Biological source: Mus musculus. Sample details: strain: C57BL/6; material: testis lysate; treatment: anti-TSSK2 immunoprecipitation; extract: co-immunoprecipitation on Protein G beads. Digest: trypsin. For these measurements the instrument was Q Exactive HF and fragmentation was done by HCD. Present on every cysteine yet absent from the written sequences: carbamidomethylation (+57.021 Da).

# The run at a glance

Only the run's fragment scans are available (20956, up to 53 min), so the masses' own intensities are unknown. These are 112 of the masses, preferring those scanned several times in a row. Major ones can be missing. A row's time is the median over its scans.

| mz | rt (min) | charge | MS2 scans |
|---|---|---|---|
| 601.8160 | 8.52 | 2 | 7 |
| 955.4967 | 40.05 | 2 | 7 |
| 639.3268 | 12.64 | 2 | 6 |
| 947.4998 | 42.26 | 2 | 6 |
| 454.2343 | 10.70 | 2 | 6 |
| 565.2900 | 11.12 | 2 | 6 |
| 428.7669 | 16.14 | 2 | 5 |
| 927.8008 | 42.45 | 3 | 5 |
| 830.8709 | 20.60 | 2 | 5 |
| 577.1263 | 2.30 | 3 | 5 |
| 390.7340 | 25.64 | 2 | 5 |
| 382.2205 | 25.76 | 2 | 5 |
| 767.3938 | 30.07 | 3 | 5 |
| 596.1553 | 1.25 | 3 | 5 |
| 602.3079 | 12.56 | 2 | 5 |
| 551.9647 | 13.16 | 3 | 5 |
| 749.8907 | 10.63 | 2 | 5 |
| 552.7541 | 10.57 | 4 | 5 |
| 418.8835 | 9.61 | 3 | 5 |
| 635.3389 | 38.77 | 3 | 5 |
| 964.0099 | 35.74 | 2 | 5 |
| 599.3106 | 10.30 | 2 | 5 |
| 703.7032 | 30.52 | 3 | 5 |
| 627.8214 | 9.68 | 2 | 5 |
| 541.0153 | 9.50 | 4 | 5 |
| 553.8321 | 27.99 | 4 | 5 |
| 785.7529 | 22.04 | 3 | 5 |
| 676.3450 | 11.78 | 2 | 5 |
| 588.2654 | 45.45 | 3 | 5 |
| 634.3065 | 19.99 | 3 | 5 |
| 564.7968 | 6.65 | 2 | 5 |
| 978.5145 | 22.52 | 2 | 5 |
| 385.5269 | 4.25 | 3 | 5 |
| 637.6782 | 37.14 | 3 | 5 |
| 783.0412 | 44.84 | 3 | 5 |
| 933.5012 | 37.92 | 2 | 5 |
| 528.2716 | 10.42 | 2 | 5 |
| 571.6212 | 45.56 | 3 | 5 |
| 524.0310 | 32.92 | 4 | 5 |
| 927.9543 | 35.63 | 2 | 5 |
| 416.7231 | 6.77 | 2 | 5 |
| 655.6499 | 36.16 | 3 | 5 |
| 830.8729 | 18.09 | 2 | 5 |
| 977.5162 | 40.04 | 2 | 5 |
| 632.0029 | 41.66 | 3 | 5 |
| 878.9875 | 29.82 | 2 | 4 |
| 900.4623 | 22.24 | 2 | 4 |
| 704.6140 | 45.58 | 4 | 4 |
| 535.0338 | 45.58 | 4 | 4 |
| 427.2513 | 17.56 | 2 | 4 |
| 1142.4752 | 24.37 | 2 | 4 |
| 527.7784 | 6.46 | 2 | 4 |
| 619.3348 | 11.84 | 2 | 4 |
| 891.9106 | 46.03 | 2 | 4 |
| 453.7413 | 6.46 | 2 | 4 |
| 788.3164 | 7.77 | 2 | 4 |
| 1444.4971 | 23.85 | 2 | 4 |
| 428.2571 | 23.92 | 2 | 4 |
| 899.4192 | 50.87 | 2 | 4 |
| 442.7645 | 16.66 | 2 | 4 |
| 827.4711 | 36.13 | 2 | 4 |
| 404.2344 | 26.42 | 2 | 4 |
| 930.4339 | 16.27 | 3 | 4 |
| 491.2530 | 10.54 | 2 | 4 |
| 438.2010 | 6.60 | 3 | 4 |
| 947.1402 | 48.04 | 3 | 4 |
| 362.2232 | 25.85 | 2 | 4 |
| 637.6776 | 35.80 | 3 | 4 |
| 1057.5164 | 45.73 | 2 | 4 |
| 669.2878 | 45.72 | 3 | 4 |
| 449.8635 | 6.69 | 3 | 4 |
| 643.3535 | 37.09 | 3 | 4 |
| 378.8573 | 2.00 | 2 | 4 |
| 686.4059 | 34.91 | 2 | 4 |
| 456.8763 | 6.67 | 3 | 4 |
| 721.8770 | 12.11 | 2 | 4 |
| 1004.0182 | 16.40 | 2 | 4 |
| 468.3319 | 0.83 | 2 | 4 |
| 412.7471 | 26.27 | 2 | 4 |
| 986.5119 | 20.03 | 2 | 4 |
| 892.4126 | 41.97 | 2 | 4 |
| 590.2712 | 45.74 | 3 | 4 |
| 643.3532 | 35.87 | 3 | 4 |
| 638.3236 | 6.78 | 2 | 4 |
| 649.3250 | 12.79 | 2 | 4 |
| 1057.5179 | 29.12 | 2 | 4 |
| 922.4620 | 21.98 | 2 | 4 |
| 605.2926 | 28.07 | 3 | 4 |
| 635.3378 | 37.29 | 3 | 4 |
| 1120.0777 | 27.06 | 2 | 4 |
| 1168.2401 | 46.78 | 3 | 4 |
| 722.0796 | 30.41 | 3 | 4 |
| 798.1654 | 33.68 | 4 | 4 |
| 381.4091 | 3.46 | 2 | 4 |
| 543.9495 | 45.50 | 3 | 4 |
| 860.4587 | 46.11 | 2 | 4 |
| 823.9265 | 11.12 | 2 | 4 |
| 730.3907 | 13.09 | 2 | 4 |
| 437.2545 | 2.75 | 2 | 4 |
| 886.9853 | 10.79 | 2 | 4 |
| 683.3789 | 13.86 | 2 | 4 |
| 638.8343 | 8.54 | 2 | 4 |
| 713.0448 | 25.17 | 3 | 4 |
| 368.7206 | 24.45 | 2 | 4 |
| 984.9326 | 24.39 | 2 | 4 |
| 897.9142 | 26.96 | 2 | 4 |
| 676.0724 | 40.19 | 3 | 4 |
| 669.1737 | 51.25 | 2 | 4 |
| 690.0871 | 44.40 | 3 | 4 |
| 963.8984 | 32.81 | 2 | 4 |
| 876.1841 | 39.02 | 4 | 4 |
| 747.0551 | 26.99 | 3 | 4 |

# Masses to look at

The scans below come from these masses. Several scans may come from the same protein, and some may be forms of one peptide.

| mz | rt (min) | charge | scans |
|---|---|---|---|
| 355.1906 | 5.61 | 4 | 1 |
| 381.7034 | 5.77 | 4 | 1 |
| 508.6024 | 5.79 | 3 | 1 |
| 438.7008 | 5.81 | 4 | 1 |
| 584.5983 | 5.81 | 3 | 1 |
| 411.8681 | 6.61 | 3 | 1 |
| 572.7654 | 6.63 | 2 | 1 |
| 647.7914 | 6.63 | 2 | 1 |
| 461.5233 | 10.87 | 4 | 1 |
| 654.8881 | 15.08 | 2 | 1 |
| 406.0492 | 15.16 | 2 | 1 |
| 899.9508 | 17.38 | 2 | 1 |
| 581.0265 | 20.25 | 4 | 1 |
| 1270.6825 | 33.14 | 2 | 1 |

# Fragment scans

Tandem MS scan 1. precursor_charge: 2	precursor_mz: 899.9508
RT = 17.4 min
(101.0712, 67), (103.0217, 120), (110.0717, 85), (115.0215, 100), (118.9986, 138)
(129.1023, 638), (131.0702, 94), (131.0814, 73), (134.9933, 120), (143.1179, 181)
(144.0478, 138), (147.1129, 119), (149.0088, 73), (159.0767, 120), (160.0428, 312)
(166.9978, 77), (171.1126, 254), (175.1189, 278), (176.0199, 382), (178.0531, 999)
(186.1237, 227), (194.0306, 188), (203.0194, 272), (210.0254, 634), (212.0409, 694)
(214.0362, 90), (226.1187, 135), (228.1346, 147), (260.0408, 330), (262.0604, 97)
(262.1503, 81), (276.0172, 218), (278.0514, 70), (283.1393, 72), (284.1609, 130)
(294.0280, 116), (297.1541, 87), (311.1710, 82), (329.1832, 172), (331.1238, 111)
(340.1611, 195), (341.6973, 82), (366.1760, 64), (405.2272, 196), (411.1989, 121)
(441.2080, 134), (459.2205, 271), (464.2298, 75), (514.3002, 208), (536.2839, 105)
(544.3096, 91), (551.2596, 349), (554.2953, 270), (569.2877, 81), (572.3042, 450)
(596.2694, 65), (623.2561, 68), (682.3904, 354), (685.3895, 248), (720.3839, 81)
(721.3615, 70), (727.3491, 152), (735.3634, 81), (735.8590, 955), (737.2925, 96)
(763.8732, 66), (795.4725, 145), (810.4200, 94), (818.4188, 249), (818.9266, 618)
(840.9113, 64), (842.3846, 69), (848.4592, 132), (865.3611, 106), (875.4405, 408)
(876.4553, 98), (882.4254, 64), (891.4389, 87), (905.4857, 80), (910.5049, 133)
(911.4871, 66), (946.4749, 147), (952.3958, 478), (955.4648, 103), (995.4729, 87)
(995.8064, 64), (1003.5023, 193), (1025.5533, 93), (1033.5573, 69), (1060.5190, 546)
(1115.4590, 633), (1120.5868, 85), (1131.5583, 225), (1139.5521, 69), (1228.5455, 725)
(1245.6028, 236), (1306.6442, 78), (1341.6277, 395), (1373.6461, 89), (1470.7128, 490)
Call: AVGTPGANAGGAGPGISAMSR (99%)
Peak assignments: {"y17++": 735.8590, "y12": 1060.5190, "y17": 1470.7128, "y9": 875.4405, "y5": 551.2596, "y1": 175.1189, "b7": 554.2953, "b2": 171.1126, "y8": 818.4188, "y14": 1245.6028, "y13": 1131.5583, "int(PGAN)": 340.1611, "y11": 1003.5023, "a2": 143.1179, "b4": 329.1832, "y17-NH3++": 727.3491, "b3": 228.1346, "y10": 946.4749, "int(PGA)": 226.1187, "int(PGANA)": 411.1989, "b7-H2O": 536.2839, "y16": 1373.6461, "parent-NH3++": 891.4389, "b4-H2O": 311.1710, "y2": 262.1503, "y4": 464.2298, "int(GAGP)": 283.1393, "y7": 721.3615}
Probably co-isolated: TGDGKILYSQCGDVMR (2+), giving b2 159.0767, b4 331.1238, y3 405.2272, b5 459.2205, b6 572.3042, b7 685.3895, y7 865.3611, y8 952.3958, y9 1115.4590, y10 1228.5455, y11 1341.6277

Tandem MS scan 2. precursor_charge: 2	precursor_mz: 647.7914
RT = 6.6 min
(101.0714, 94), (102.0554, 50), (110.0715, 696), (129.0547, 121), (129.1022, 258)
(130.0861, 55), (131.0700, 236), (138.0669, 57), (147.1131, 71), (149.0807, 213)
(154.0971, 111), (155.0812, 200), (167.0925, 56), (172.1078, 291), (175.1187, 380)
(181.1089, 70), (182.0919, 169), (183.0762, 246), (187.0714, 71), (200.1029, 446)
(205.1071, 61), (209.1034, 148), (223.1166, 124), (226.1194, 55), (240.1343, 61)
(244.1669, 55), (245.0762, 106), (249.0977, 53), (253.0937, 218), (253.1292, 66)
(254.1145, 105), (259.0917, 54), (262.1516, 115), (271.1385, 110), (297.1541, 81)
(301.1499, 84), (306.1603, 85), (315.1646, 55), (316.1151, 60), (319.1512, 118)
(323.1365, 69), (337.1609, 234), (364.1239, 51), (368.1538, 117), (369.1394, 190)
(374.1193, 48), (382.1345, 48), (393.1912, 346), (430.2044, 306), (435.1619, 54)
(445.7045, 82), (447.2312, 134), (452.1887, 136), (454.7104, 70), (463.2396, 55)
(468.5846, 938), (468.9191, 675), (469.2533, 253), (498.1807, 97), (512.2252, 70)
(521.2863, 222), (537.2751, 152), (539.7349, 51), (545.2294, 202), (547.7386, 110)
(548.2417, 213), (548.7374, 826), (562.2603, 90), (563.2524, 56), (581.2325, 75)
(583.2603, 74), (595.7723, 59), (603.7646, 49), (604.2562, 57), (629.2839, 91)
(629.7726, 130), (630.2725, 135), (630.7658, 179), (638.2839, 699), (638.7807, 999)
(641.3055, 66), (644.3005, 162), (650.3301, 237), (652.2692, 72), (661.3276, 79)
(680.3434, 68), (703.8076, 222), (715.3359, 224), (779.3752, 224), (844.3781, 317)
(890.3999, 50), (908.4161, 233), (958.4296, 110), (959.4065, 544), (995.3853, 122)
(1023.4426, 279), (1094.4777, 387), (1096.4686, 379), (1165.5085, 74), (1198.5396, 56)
Call: QAADEEEKSMR as its M+1 isotope (99%)
Peak assignments: {"parent-NH3++": 638.7807, "parent-H2O++": 638.2839, "b2": 200.1029, "y9": 1094.4777, "y1": 175.1187, "y3": 393.1912, "a2": 172.1078, "y8": 1023.4426, "b2-NH3": 183.0762, "y5": 650.3301, "y7": 908.4161, "y6": 779.3752, "y4": 521.2863, "y9++ 13C": 548.2417, "b4-NH3": 369.1394, "b2-H2O": 182.0919, "b4-H2O": 368.1538, "b3": 271.1385, "y9++": 547.7386, "b3-NH3": 254.1145, "b5-NH3": 498.1807, "a1": 101.0714, "y2": 306.1603, "y7-H2O++": 445.7045, "y10": 1165.5085, "y10++": 583.2603, "y8++": 512.2252, "y7++": 454.7104, "b3-H2O": 253.1292, "int(ADE)": 316.1151, "imm E": 102.0554, "y7-H2O": 890.3999, "int(DEE)": 374.1193}

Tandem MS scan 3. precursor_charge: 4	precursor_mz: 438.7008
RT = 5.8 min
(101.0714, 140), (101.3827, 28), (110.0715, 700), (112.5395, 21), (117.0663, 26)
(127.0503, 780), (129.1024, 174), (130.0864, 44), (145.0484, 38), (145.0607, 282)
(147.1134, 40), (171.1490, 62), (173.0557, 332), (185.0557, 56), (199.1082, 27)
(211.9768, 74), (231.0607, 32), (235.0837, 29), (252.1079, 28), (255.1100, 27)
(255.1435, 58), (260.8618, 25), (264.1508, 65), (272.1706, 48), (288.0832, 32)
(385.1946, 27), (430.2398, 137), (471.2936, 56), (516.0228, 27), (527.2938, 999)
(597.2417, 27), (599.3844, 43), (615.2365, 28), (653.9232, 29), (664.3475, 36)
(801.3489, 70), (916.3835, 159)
Call: GDDGRGGGSGGTNHPSAPR (90%)
Peak assignments: {"y5": 527.2938, "imm H": 110.0715, "b2": 173.0557, "a2": 145.0607, "y4": 430.2398, "y5++": 264.1508, "y2-NH3": 255.1435, "y2": 272.1706, "y6": 664.3475, "int(DD)": 231.0607, "b3": 288.0832, "int(NH)": 252.1079, "b7": 615.2365, "b7-H2O": 597.2417}

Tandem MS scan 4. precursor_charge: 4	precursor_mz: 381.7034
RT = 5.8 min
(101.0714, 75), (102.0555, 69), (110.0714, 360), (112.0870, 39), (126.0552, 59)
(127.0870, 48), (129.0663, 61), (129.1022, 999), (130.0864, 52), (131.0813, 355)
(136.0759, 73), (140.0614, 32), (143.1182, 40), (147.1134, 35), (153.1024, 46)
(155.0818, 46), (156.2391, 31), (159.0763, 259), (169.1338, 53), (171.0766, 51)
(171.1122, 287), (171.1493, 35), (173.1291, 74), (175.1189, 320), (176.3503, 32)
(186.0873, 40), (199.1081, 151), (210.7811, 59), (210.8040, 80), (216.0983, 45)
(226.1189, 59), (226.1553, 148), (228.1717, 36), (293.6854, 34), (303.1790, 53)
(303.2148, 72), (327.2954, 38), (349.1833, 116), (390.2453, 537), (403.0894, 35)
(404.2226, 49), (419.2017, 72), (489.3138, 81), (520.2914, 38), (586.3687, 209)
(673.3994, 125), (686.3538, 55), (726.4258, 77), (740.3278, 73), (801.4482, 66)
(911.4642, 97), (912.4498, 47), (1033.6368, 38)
Call: TPTGQTHQSPVSKR (99%)
Peak assignments: {"y3": 390.2453, "imm H": 110.0714, "y1": 175.1189, "a2": 171.1122, "y5": 586.3687, "b2": 199.1081, "y6": 673.3994, "y4": 489.3138, "imm Q": 101.0714, "y2": 303.2148, "y7": 801.4482, "imm R-NH3": 112.0870, "y9++": 520.2914, "y5++": 293.6854}

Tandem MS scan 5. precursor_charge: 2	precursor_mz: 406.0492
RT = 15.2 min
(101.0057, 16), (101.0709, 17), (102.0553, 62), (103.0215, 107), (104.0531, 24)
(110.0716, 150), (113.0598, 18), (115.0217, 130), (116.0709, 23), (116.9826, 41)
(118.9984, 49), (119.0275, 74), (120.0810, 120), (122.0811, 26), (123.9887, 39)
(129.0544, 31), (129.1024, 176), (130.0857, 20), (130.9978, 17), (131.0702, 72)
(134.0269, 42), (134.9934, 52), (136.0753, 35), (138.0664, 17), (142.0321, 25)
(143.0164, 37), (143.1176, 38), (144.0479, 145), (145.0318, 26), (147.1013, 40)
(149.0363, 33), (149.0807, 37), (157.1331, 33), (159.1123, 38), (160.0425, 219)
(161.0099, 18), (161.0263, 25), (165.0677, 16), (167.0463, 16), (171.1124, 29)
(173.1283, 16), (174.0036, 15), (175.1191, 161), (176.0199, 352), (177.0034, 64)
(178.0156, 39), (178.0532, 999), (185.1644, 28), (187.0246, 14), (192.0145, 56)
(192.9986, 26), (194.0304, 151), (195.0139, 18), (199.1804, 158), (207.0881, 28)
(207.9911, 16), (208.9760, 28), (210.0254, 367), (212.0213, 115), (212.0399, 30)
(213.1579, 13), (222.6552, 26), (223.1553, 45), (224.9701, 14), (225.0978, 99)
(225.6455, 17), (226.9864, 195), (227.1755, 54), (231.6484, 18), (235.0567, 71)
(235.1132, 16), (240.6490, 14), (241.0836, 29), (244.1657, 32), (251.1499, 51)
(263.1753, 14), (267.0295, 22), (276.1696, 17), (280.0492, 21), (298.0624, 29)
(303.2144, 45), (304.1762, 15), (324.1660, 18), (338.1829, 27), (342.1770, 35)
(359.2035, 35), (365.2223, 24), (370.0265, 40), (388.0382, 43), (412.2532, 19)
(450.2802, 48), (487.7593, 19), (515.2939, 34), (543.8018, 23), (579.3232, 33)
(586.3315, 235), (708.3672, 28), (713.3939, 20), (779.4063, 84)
Call: no peptide assigned

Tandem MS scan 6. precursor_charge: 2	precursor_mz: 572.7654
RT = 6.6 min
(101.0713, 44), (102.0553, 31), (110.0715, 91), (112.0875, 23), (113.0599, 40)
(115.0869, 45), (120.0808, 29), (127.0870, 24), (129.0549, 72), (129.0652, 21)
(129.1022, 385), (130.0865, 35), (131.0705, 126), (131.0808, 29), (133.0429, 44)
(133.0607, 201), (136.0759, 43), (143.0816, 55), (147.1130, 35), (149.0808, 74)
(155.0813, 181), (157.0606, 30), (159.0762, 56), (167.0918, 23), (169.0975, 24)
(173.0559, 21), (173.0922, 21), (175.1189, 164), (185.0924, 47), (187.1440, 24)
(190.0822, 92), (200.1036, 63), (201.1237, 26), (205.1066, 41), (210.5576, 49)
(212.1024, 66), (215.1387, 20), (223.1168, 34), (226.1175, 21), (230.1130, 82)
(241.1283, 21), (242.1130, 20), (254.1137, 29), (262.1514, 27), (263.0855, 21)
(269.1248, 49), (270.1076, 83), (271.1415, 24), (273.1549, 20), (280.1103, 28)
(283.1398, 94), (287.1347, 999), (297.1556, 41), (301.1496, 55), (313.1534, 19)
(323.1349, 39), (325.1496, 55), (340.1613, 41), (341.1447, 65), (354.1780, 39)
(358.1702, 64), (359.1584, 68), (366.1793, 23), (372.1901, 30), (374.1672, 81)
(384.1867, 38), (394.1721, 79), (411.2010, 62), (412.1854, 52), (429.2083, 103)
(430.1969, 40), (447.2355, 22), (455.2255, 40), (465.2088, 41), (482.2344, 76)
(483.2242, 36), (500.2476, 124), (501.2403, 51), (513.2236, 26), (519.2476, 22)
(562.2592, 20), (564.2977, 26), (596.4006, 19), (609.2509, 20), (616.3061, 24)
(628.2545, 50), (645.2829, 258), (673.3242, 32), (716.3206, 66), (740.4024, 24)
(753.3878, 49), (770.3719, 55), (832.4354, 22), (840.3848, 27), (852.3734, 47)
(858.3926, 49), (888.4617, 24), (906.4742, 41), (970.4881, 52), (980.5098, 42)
Call: AASAQAPSSSPGN (99%)
Peak assignments: {"y3": 287.1347, "y7": 645.2829, "y1": 133.0607, "int(PG)": 155.0813, "b6": 500.2476, "b5": 429.2083, "b4-H2O": 283.1398, "y2": 190.0822, "y3-NH3": 270.1076, "b3": 230.1130, "y4": 374.1672, "b6-H2O": 482.2344, "int(PSSS)": 359.1584, "y8": 716.3206, "b3-H2O": 212.1024, "int(ASAQ)": 358.1702, "int(AQ)": 200.1036, "b5-H2O": 411.2010, "int(AS)": 159.0762, "b4": 301.1496, "b2": 143.0816, "b5-NH3": 412.1854, "y7-NH3": 628.2545, "y3-H2O": 269.1248, "b10": 858.3926, "int(PS)": 185.0924, "a2": 115.0869, "imm Q": 101.0713, "int(QAP)": 297.1556, "int(QAPS)": 384.1867, "b6-NH3": 483.2242, "int(AS-CO)": 131.0808, "b10-H2O": 840.3848, "int(AP)": 169.0975, "int(AQA)": 271.1415, "int(PG-CO)": 127.0870, "y2-NH3": 173.0559, "a4": 273.1549, "int(SPG)": 242.1130}

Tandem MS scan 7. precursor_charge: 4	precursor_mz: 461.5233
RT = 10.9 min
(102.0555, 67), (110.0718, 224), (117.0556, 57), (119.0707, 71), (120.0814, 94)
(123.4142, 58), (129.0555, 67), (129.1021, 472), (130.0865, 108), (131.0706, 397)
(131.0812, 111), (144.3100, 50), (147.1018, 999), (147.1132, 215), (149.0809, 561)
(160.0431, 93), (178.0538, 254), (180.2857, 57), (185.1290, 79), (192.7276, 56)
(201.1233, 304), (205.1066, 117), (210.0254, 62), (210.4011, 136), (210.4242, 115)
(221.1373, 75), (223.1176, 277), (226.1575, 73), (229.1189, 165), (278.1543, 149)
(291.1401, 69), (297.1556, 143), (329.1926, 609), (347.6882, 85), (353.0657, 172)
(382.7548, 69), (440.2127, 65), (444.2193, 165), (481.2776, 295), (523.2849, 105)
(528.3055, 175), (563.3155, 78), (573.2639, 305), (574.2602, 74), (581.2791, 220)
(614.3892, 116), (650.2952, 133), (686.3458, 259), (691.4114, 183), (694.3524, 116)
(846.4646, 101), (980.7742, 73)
Call: KPPTGPLPPSKEPLKEK (90%)
Peak assignments: {"y1-H2O": 129.1021, "b5": 481.2776, "y1": 147.1132, "b7": 691.4114, "y9++": 528.3055, "y5": 614.3892, "y1-NH3": 130.0865, "b2": 226.1575, "imm E": 102.0555}

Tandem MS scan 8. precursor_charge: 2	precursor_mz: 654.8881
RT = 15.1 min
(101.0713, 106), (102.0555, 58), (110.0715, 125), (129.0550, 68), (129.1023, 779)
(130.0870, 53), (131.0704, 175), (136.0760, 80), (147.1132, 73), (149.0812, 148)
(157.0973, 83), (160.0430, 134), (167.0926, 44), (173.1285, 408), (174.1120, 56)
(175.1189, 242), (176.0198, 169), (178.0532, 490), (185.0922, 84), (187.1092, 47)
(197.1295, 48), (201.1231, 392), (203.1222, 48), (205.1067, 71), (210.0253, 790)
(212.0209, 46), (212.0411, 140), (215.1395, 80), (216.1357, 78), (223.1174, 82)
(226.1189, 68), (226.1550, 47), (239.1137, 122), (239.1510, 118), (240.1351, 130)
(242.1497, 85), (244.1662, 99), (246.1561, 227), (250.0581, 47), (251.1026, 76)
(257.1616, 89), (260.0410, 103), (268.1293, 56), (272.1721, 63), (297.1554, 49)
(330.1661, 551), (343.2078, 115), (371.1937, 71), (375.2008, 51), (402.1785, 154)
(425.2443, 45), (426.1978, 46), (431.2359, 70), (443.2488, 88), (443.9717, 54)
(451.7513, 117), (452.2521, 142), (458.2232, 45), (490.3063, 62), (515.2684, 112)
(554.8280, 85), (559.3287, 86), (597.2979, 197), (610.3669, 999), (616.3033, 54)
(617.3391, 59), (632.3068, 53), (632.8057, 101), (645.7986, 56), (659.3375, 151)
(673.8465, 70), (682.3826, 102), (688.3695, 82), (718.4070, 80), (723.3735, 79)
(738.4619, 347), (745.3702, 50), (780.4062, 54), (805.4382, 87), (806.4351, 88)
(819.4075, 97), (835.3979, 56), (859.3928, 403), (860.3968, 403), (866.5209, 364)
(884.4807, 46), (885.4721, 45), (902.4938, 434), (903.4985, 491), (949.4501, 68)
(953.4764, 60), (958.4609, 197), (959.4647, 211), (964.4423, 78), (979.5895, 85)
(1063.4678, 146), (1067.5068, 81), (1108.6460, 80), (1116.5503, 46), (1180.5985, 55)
Call: SLEIQKPAVAPR (99%)
Peak assignments: {"y6": 610.3669, "b3": 330.1661, "a2": 173.1285, "b2": 201.1231, "y8": 866.5209, "y7": 738.4619, "y1": 175.1189, "y3": 343.2078, "imm Q": 101.0713, "b6-NH3": 682.3826, "b4": 443.2488, "y10++": 554.8280, "int(AVA)": 242.1497, "y10": 1108.6460, "int(EIQ)": 371.1937, "y2": 272.1721, "y9++": 490.3063, "imm E": 102.0555}

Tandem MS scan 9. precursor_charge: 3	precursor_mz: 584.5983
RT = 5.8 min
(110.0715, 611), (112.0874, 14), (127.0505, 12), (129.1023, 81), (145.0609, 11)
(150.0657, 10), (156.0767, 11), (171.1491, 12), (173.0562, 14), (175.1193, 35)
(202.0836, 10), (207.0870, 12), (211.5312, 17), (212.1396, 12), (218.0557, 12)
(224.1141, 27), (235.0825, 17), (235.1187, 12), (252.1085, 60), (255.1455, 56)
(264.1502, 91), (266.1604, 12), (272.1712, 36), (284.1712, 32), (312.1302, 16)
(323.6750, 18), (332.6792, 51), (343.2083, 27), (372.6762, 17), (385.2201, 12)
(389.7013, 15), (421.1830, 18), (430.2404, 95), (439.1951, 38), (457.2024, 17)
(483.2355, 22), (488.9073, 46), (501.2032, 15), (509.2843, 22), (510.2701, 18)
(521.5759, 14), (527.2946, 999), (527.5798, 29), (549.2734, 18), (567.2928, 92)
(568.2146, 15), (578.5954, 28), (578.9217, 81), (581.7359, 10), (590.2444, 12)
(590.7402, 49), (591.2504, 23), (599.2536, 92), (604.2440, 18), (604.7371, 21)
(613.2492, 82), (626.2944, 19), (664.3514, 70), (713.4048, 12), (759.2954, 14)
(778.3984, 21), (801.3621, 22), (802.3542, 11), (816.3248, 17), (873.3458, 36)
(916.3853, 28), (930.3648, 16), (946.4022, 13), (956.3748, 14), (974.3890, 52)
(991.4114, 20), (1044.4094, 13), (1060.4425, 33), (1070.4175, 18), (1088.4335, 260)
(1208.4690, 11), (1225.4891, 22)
Same neutral mass as scan 3, at another charge and at about the same time. The peaks in common include that scan's b2, y2, y4, y5, y5++ and y6.
Call: GDDGRGGGSGGTNHPSAPR (99%)
Peak assignments: {"y5": 527.2946, "imm H": 110.0715, "b13": 1088.4335, "y4": 430.2404, "y5++": 264.1502, "b14++": 613.2492, "parent-NH3+++": 578.9217, "y6": 664.3514, "int(NH)": 252.1085, "y2-NH3": 255.1455, "b12": 974.3890, "y6++": 332.6792, "y16+++": 488.9073, "b11": 873.3458, "y2": 272.1712, "y1": 175.1193, "a13": 1060.4425, "parent-H2O+++": 578.5954, "y3": 343.2083, "int(NH-CO)": 224.1141, "y5-H2O": 509.2843, "b14": 1225.4891, "b14-NH3++": 604.7371, "y7": 778.3984, "y14++": 626.2944, "b13-H2O": 1070.4175, "y6-H2O++": 323.6750, "y5-NH3": 510.2701, "b14-H2O++": 604.2440, "b10": 816.3248, "b5": 501.2032, "y7++": 389.7013, "b2": 173.0562, "b9": 759.2954, "imm R-NH3": 112.0874, "b12-H2O": 956.3748, "a12": 946.4022, "int(HP)": 235.1187, "a2": 145.0609, "b14-NH3": 1208.4690, "int(GGS)": 202.0836}

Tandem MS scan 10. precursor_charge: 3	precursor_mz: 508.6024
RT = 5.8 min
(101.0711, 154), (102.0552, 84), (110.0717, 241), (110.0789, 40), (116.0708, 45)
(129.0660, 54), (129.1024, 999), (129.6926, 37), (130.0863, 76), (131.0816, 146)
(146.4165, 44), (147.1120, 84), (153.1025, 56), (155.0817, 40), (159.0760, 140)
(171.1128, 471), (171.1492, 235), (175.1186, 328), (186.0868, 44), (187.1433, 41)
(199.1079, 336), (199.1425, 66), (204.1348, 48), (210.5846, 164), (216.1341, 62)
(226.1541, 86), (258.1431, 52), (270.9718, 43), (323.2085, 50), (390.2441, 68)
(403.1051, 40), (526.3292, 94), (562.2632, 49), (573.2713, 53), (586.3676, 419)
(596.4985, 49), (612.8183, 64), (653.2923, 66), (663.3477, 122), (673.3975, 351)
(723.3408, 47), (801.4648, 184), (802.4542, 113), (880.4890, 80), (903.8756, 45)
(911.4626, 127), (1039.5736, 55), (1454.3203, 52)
Same neutral mass as scan 4, in a different charge state and at about the same time. The peaks in common include that scan's b2, y1, y3, y5, y6 and y7.
Call: TPTGQTHQSPVSKR (99%)
Peak assignments: {"a2": 171.1128, "y5": 586.3676, "y6": 673.3975, "b2": 199.1079, "y1": 175.1186, "imm H": 110.0717, "y7": 801.4648, "imm Q": 101.0711, "int(TG-CO)": 131.0816, "int(TG)": 159.0760, "y12++": 663.3477, "y3": 390.2441, "y11++": 612.8183, "int(SK)": 216.1341, "y9": 1039.5736, "b7": 723.3408, "int(GQ)": 186.0868}

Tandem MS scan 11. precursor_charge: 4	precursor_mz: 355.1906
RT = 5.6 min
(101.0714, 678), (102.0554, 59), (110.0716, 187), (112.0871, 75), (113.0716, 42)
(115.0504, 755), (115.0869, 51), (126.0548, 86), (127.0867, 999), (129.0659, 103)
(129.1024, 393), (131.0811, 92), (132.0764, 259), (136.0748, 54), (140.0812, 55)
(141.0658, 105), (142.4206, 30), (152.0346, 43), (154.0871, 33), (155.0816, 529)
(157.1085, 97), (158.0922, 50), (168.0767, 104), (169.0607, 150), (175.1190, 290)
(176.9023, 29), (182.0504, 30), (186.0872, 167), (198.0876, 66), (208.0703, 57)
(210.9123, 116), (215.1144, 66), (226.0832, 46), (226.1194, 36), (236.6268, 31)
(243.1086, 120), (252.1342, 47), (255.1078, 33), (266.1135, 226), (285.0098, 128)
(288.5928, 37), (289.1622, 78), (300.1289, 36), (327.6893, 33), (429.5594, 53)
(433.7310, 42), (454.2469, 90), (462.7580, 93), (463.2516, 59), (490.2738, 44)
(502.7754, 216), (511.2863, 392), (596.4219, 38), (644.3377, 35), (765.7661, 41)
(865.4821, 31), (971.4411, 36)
Call: GGQGPPPPRRENR (99%)
Peak assignments: {"b2": 115.0504, "imm Q": 101.0714, "y8++": 511.2863, "y1": 175.1190, "y8-NH3++": 502.7754, "b3": 243.1086, "y1-H2O": 157.1085, "y7++": 462.7580, "y12+++": 454.2469, "y2": 289.1622, "imm R-NH3": 112.0871, "a3": 215.1144, "imm E": 102.0554, "y1-NH3": 158.0922, "int(GPP)": 252.1342, "b3-NH3": 226.0832, "b4": 300.1289}

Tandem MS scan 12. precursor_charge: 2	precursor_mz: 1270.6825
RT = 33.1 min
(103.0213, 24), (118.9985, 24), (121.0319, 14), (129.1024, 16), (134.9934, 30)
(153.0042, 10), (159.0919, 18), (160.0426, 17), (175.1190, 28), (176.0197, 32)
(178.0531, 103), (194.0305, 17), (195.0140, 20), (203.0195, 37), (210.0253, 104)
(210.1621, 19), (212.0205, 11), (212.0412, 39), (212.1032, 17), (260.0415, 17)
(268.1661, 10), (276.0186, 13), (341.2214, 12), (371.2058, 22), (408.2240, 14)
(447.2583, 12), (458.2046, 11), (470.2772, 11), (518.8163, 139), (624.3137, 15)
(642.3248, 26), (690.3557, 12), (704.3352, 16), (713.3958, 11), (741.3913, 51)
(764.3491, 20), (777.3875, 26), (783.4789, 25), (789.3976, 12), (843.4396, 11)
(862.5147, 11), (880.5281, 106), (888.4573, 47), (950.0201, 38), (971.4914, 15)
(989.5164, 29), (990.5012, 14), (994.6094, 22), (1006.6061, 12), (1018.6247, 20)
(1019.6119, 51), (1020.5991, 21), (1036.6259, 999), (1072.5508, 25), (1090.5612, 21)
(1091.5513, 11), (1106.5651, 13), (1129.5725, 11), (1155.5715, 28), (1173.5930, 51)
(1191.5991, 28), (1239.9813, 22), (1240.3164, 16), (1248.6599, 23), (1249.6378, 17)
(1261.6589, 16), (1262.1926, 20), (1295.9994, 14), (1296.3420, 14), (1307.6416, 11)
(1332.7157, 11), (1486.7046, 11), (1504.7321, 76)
Call: LAWVGDVFTTTPTDPRPLTSPLR (99%)
Peak assignments: {"y9": 1036.6259, "b14": 1504.7321, "y9-NH3": 1019.6119, "b11-H2O": 1173.5930, "b7": 741.3913, "b8": 888.4573, "y17++": 950.0201, "b9": 989.5164, "y1": 175.1190, "b11": 1191.5991, "b6": 642.3248, "y7": 783.4789, "b10-H2O": 1072.5508, "b3": 371.2058, "b10": 1090.5612, "y9-H2O": 1018.6247, "imm W": 159.0919, "parent-H2O++": 1261.6589, "b9-H2O": 971.4914, "b6-H2O": 624.3137, "b14-H2O": 1486.7046, "y12-NH3": 1332.7157, "int(WVGD)": 458.2046, "b4": 470.2772, "a7": 713.3958}

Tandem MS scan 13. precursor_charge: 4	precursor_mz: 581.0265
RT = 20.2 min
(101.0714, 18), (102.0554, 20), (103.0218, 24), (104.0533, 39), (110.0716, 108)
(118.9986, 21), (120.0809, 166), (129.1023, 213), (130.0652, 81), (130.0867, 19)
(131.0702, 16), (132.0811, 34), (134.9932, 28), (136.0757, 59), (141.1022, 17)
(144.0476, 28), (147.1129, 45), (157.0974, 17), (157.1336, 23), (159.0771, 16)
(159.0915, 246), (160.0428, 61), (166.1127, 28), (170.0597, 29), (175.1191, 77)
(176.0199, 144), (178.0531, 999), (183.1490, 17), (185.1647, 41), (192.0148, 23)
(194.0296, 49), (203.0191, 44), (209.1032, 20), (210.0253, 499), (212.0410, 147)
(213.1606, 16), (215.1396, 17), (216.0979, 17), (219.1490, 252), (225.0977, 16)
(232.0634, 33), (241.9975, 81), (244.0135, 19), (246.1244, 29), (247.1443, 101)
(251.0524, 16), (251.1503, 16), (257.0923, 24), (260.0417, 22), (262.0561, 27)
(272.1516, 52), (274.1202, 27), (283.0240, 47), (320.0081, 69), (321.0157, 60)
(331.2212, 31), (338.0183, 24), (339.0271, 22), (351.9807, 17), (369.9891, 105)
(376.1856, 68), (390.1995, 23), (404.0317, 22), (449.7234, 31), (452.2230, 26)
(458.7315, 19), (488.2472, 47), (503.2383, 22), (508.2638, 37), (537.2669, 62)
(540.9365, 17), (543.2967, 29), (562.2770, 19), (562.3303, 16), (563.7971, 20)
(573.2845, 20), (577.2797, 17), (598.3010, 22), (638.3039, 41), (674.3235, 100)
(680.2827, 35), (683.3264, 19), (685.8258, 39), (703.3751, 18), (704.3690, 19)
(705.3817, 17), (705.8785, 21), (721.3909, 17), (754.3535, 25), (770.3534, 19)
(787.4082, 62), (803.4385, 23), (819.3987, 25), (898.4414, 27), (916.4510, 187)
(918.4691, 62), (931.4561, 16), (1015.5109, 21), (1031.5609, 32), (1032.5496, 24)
Call: WSWGSPLHGSSSIHSGDPDRR (90%)
Peak assignments: {"imm W": 159.0915, "imm H": 110.0716, "y1": 175.1191, "y4++": 272.1516, "y13++": 685.8258, "y2": 331.2212, "a2": 246.1244, "y4": 543.2967, "y2++": 166.1127, "b2": 274.1202, "y14++": 754.3535, "y14+++": 503.2383, "y16+++": 573.2845, "y19+++": 683.3264, "y15+++": 540.9365, "y18++": 931.4561}
Probably co-isolated: FVEIHFNEK (2+), giving y1 147.1129, b2 247.1443, b3 376.1856, y3 390.1995, y4 537.2669, y5 674.3235, y6 787.4082, y7 916.4510

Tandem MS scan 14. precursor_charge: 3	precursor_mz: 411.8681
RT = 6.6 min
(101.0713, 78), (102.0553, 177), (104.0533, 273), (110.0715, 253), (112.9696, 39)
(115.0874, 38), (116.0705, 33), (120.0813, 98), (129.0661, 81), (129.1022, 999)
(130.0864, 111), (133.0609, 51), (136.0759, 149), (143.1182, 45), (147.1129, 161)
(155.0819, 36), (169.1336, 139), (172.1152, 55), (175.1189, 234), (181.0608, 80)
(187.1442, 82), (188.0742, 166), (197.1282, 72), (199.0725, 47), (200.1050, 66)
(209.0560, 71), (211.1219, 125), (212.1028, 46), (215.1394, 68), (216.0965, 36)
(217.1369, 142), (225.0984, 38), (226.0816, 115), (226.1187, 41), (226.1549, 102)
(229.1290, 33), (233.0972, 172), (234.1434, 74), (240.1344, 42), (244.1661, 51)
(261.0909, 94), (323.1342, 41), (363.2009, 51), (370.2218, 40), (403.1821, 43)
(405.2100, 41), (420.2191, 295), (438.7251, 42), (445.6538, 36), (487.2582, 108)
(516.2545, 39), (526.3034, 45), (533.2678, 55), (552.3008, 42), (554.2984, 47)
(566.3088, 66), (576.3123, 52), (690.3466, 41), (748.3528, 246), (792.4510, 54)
Call: MEPKGDGVGSTR (99%)
Peak assignments: {"y4": 420.2191, "imm M": 104.0533, "y8": 748.3528, "y1": 175.1189, "imm E": 102.0553, "a2": 233.0972, "y10++": 487.2582, "b2": 261.0909, "y6": 576.3123, "y3": 363.2009, "y9++": 438.7251}

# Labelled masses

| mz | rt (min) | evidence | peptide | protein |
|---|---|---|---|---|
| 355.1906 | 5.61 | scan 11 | GGQGPPPPRRENR | Prrc2a |
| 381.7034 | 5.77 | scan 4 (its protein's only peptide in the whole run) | TPTGQTHQSPVSKR | Dynlt2 (rests on one peptide) |
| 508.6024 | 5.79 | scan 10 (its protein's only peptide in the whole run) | TPTGQTHQSPVSKR | Dynlt2 (rests on one peptide) |
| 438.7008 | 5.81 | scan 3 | GDDGRGGGSGGTNHPSAPR | Prrc2a |
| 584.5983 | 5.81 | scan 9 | GDDGRGGGSGGTNHPSAPR | Prrc2a |
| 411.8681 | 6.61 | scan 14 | MEPKGDGVGSTR | Prrc2a |
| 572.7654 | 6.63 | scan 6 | AASAQAPSSSPGN | Map7 |
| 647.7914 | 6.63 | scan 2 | QAADEEEKSMR as its M+1 isotope | Prrc2a |
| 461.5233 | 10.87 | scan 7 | KPPTGPLPPSKEPLKEK | Prrc2a |
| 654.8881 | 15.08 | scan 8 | SLEIQKPAVAPR | Prrc2a |
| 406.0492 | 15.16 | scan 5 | unlabelled | - |
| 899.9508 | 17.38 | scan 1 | AVGTPGANAGGAGPGISAMSR | Prrc2a |
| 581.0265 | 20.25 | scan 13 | WSWGSPLHGSSSIHSGDPDRR | Map7 |
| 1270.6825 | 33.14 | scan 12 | LAWVGDVFTTTPTDPRPLTSPLR | Prrc2a |

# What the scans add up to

- Scans 1, 2, 3, 7, 8, 9, 11, 12 and 14: 8 peptides of Protein PRRC2A (Prrc2a, Q7TSC1). These scans cover residues 30-41, 615-626, 789-822, 908-920, 1060-1078, 1194-1210 and 1346-1366 of its 2158 residues.
- Scans 6 and 13: 2 peptides of Ensconsin (Map7, O88735). These scans cover residues 160-180 and 357-369 of its 730 residues.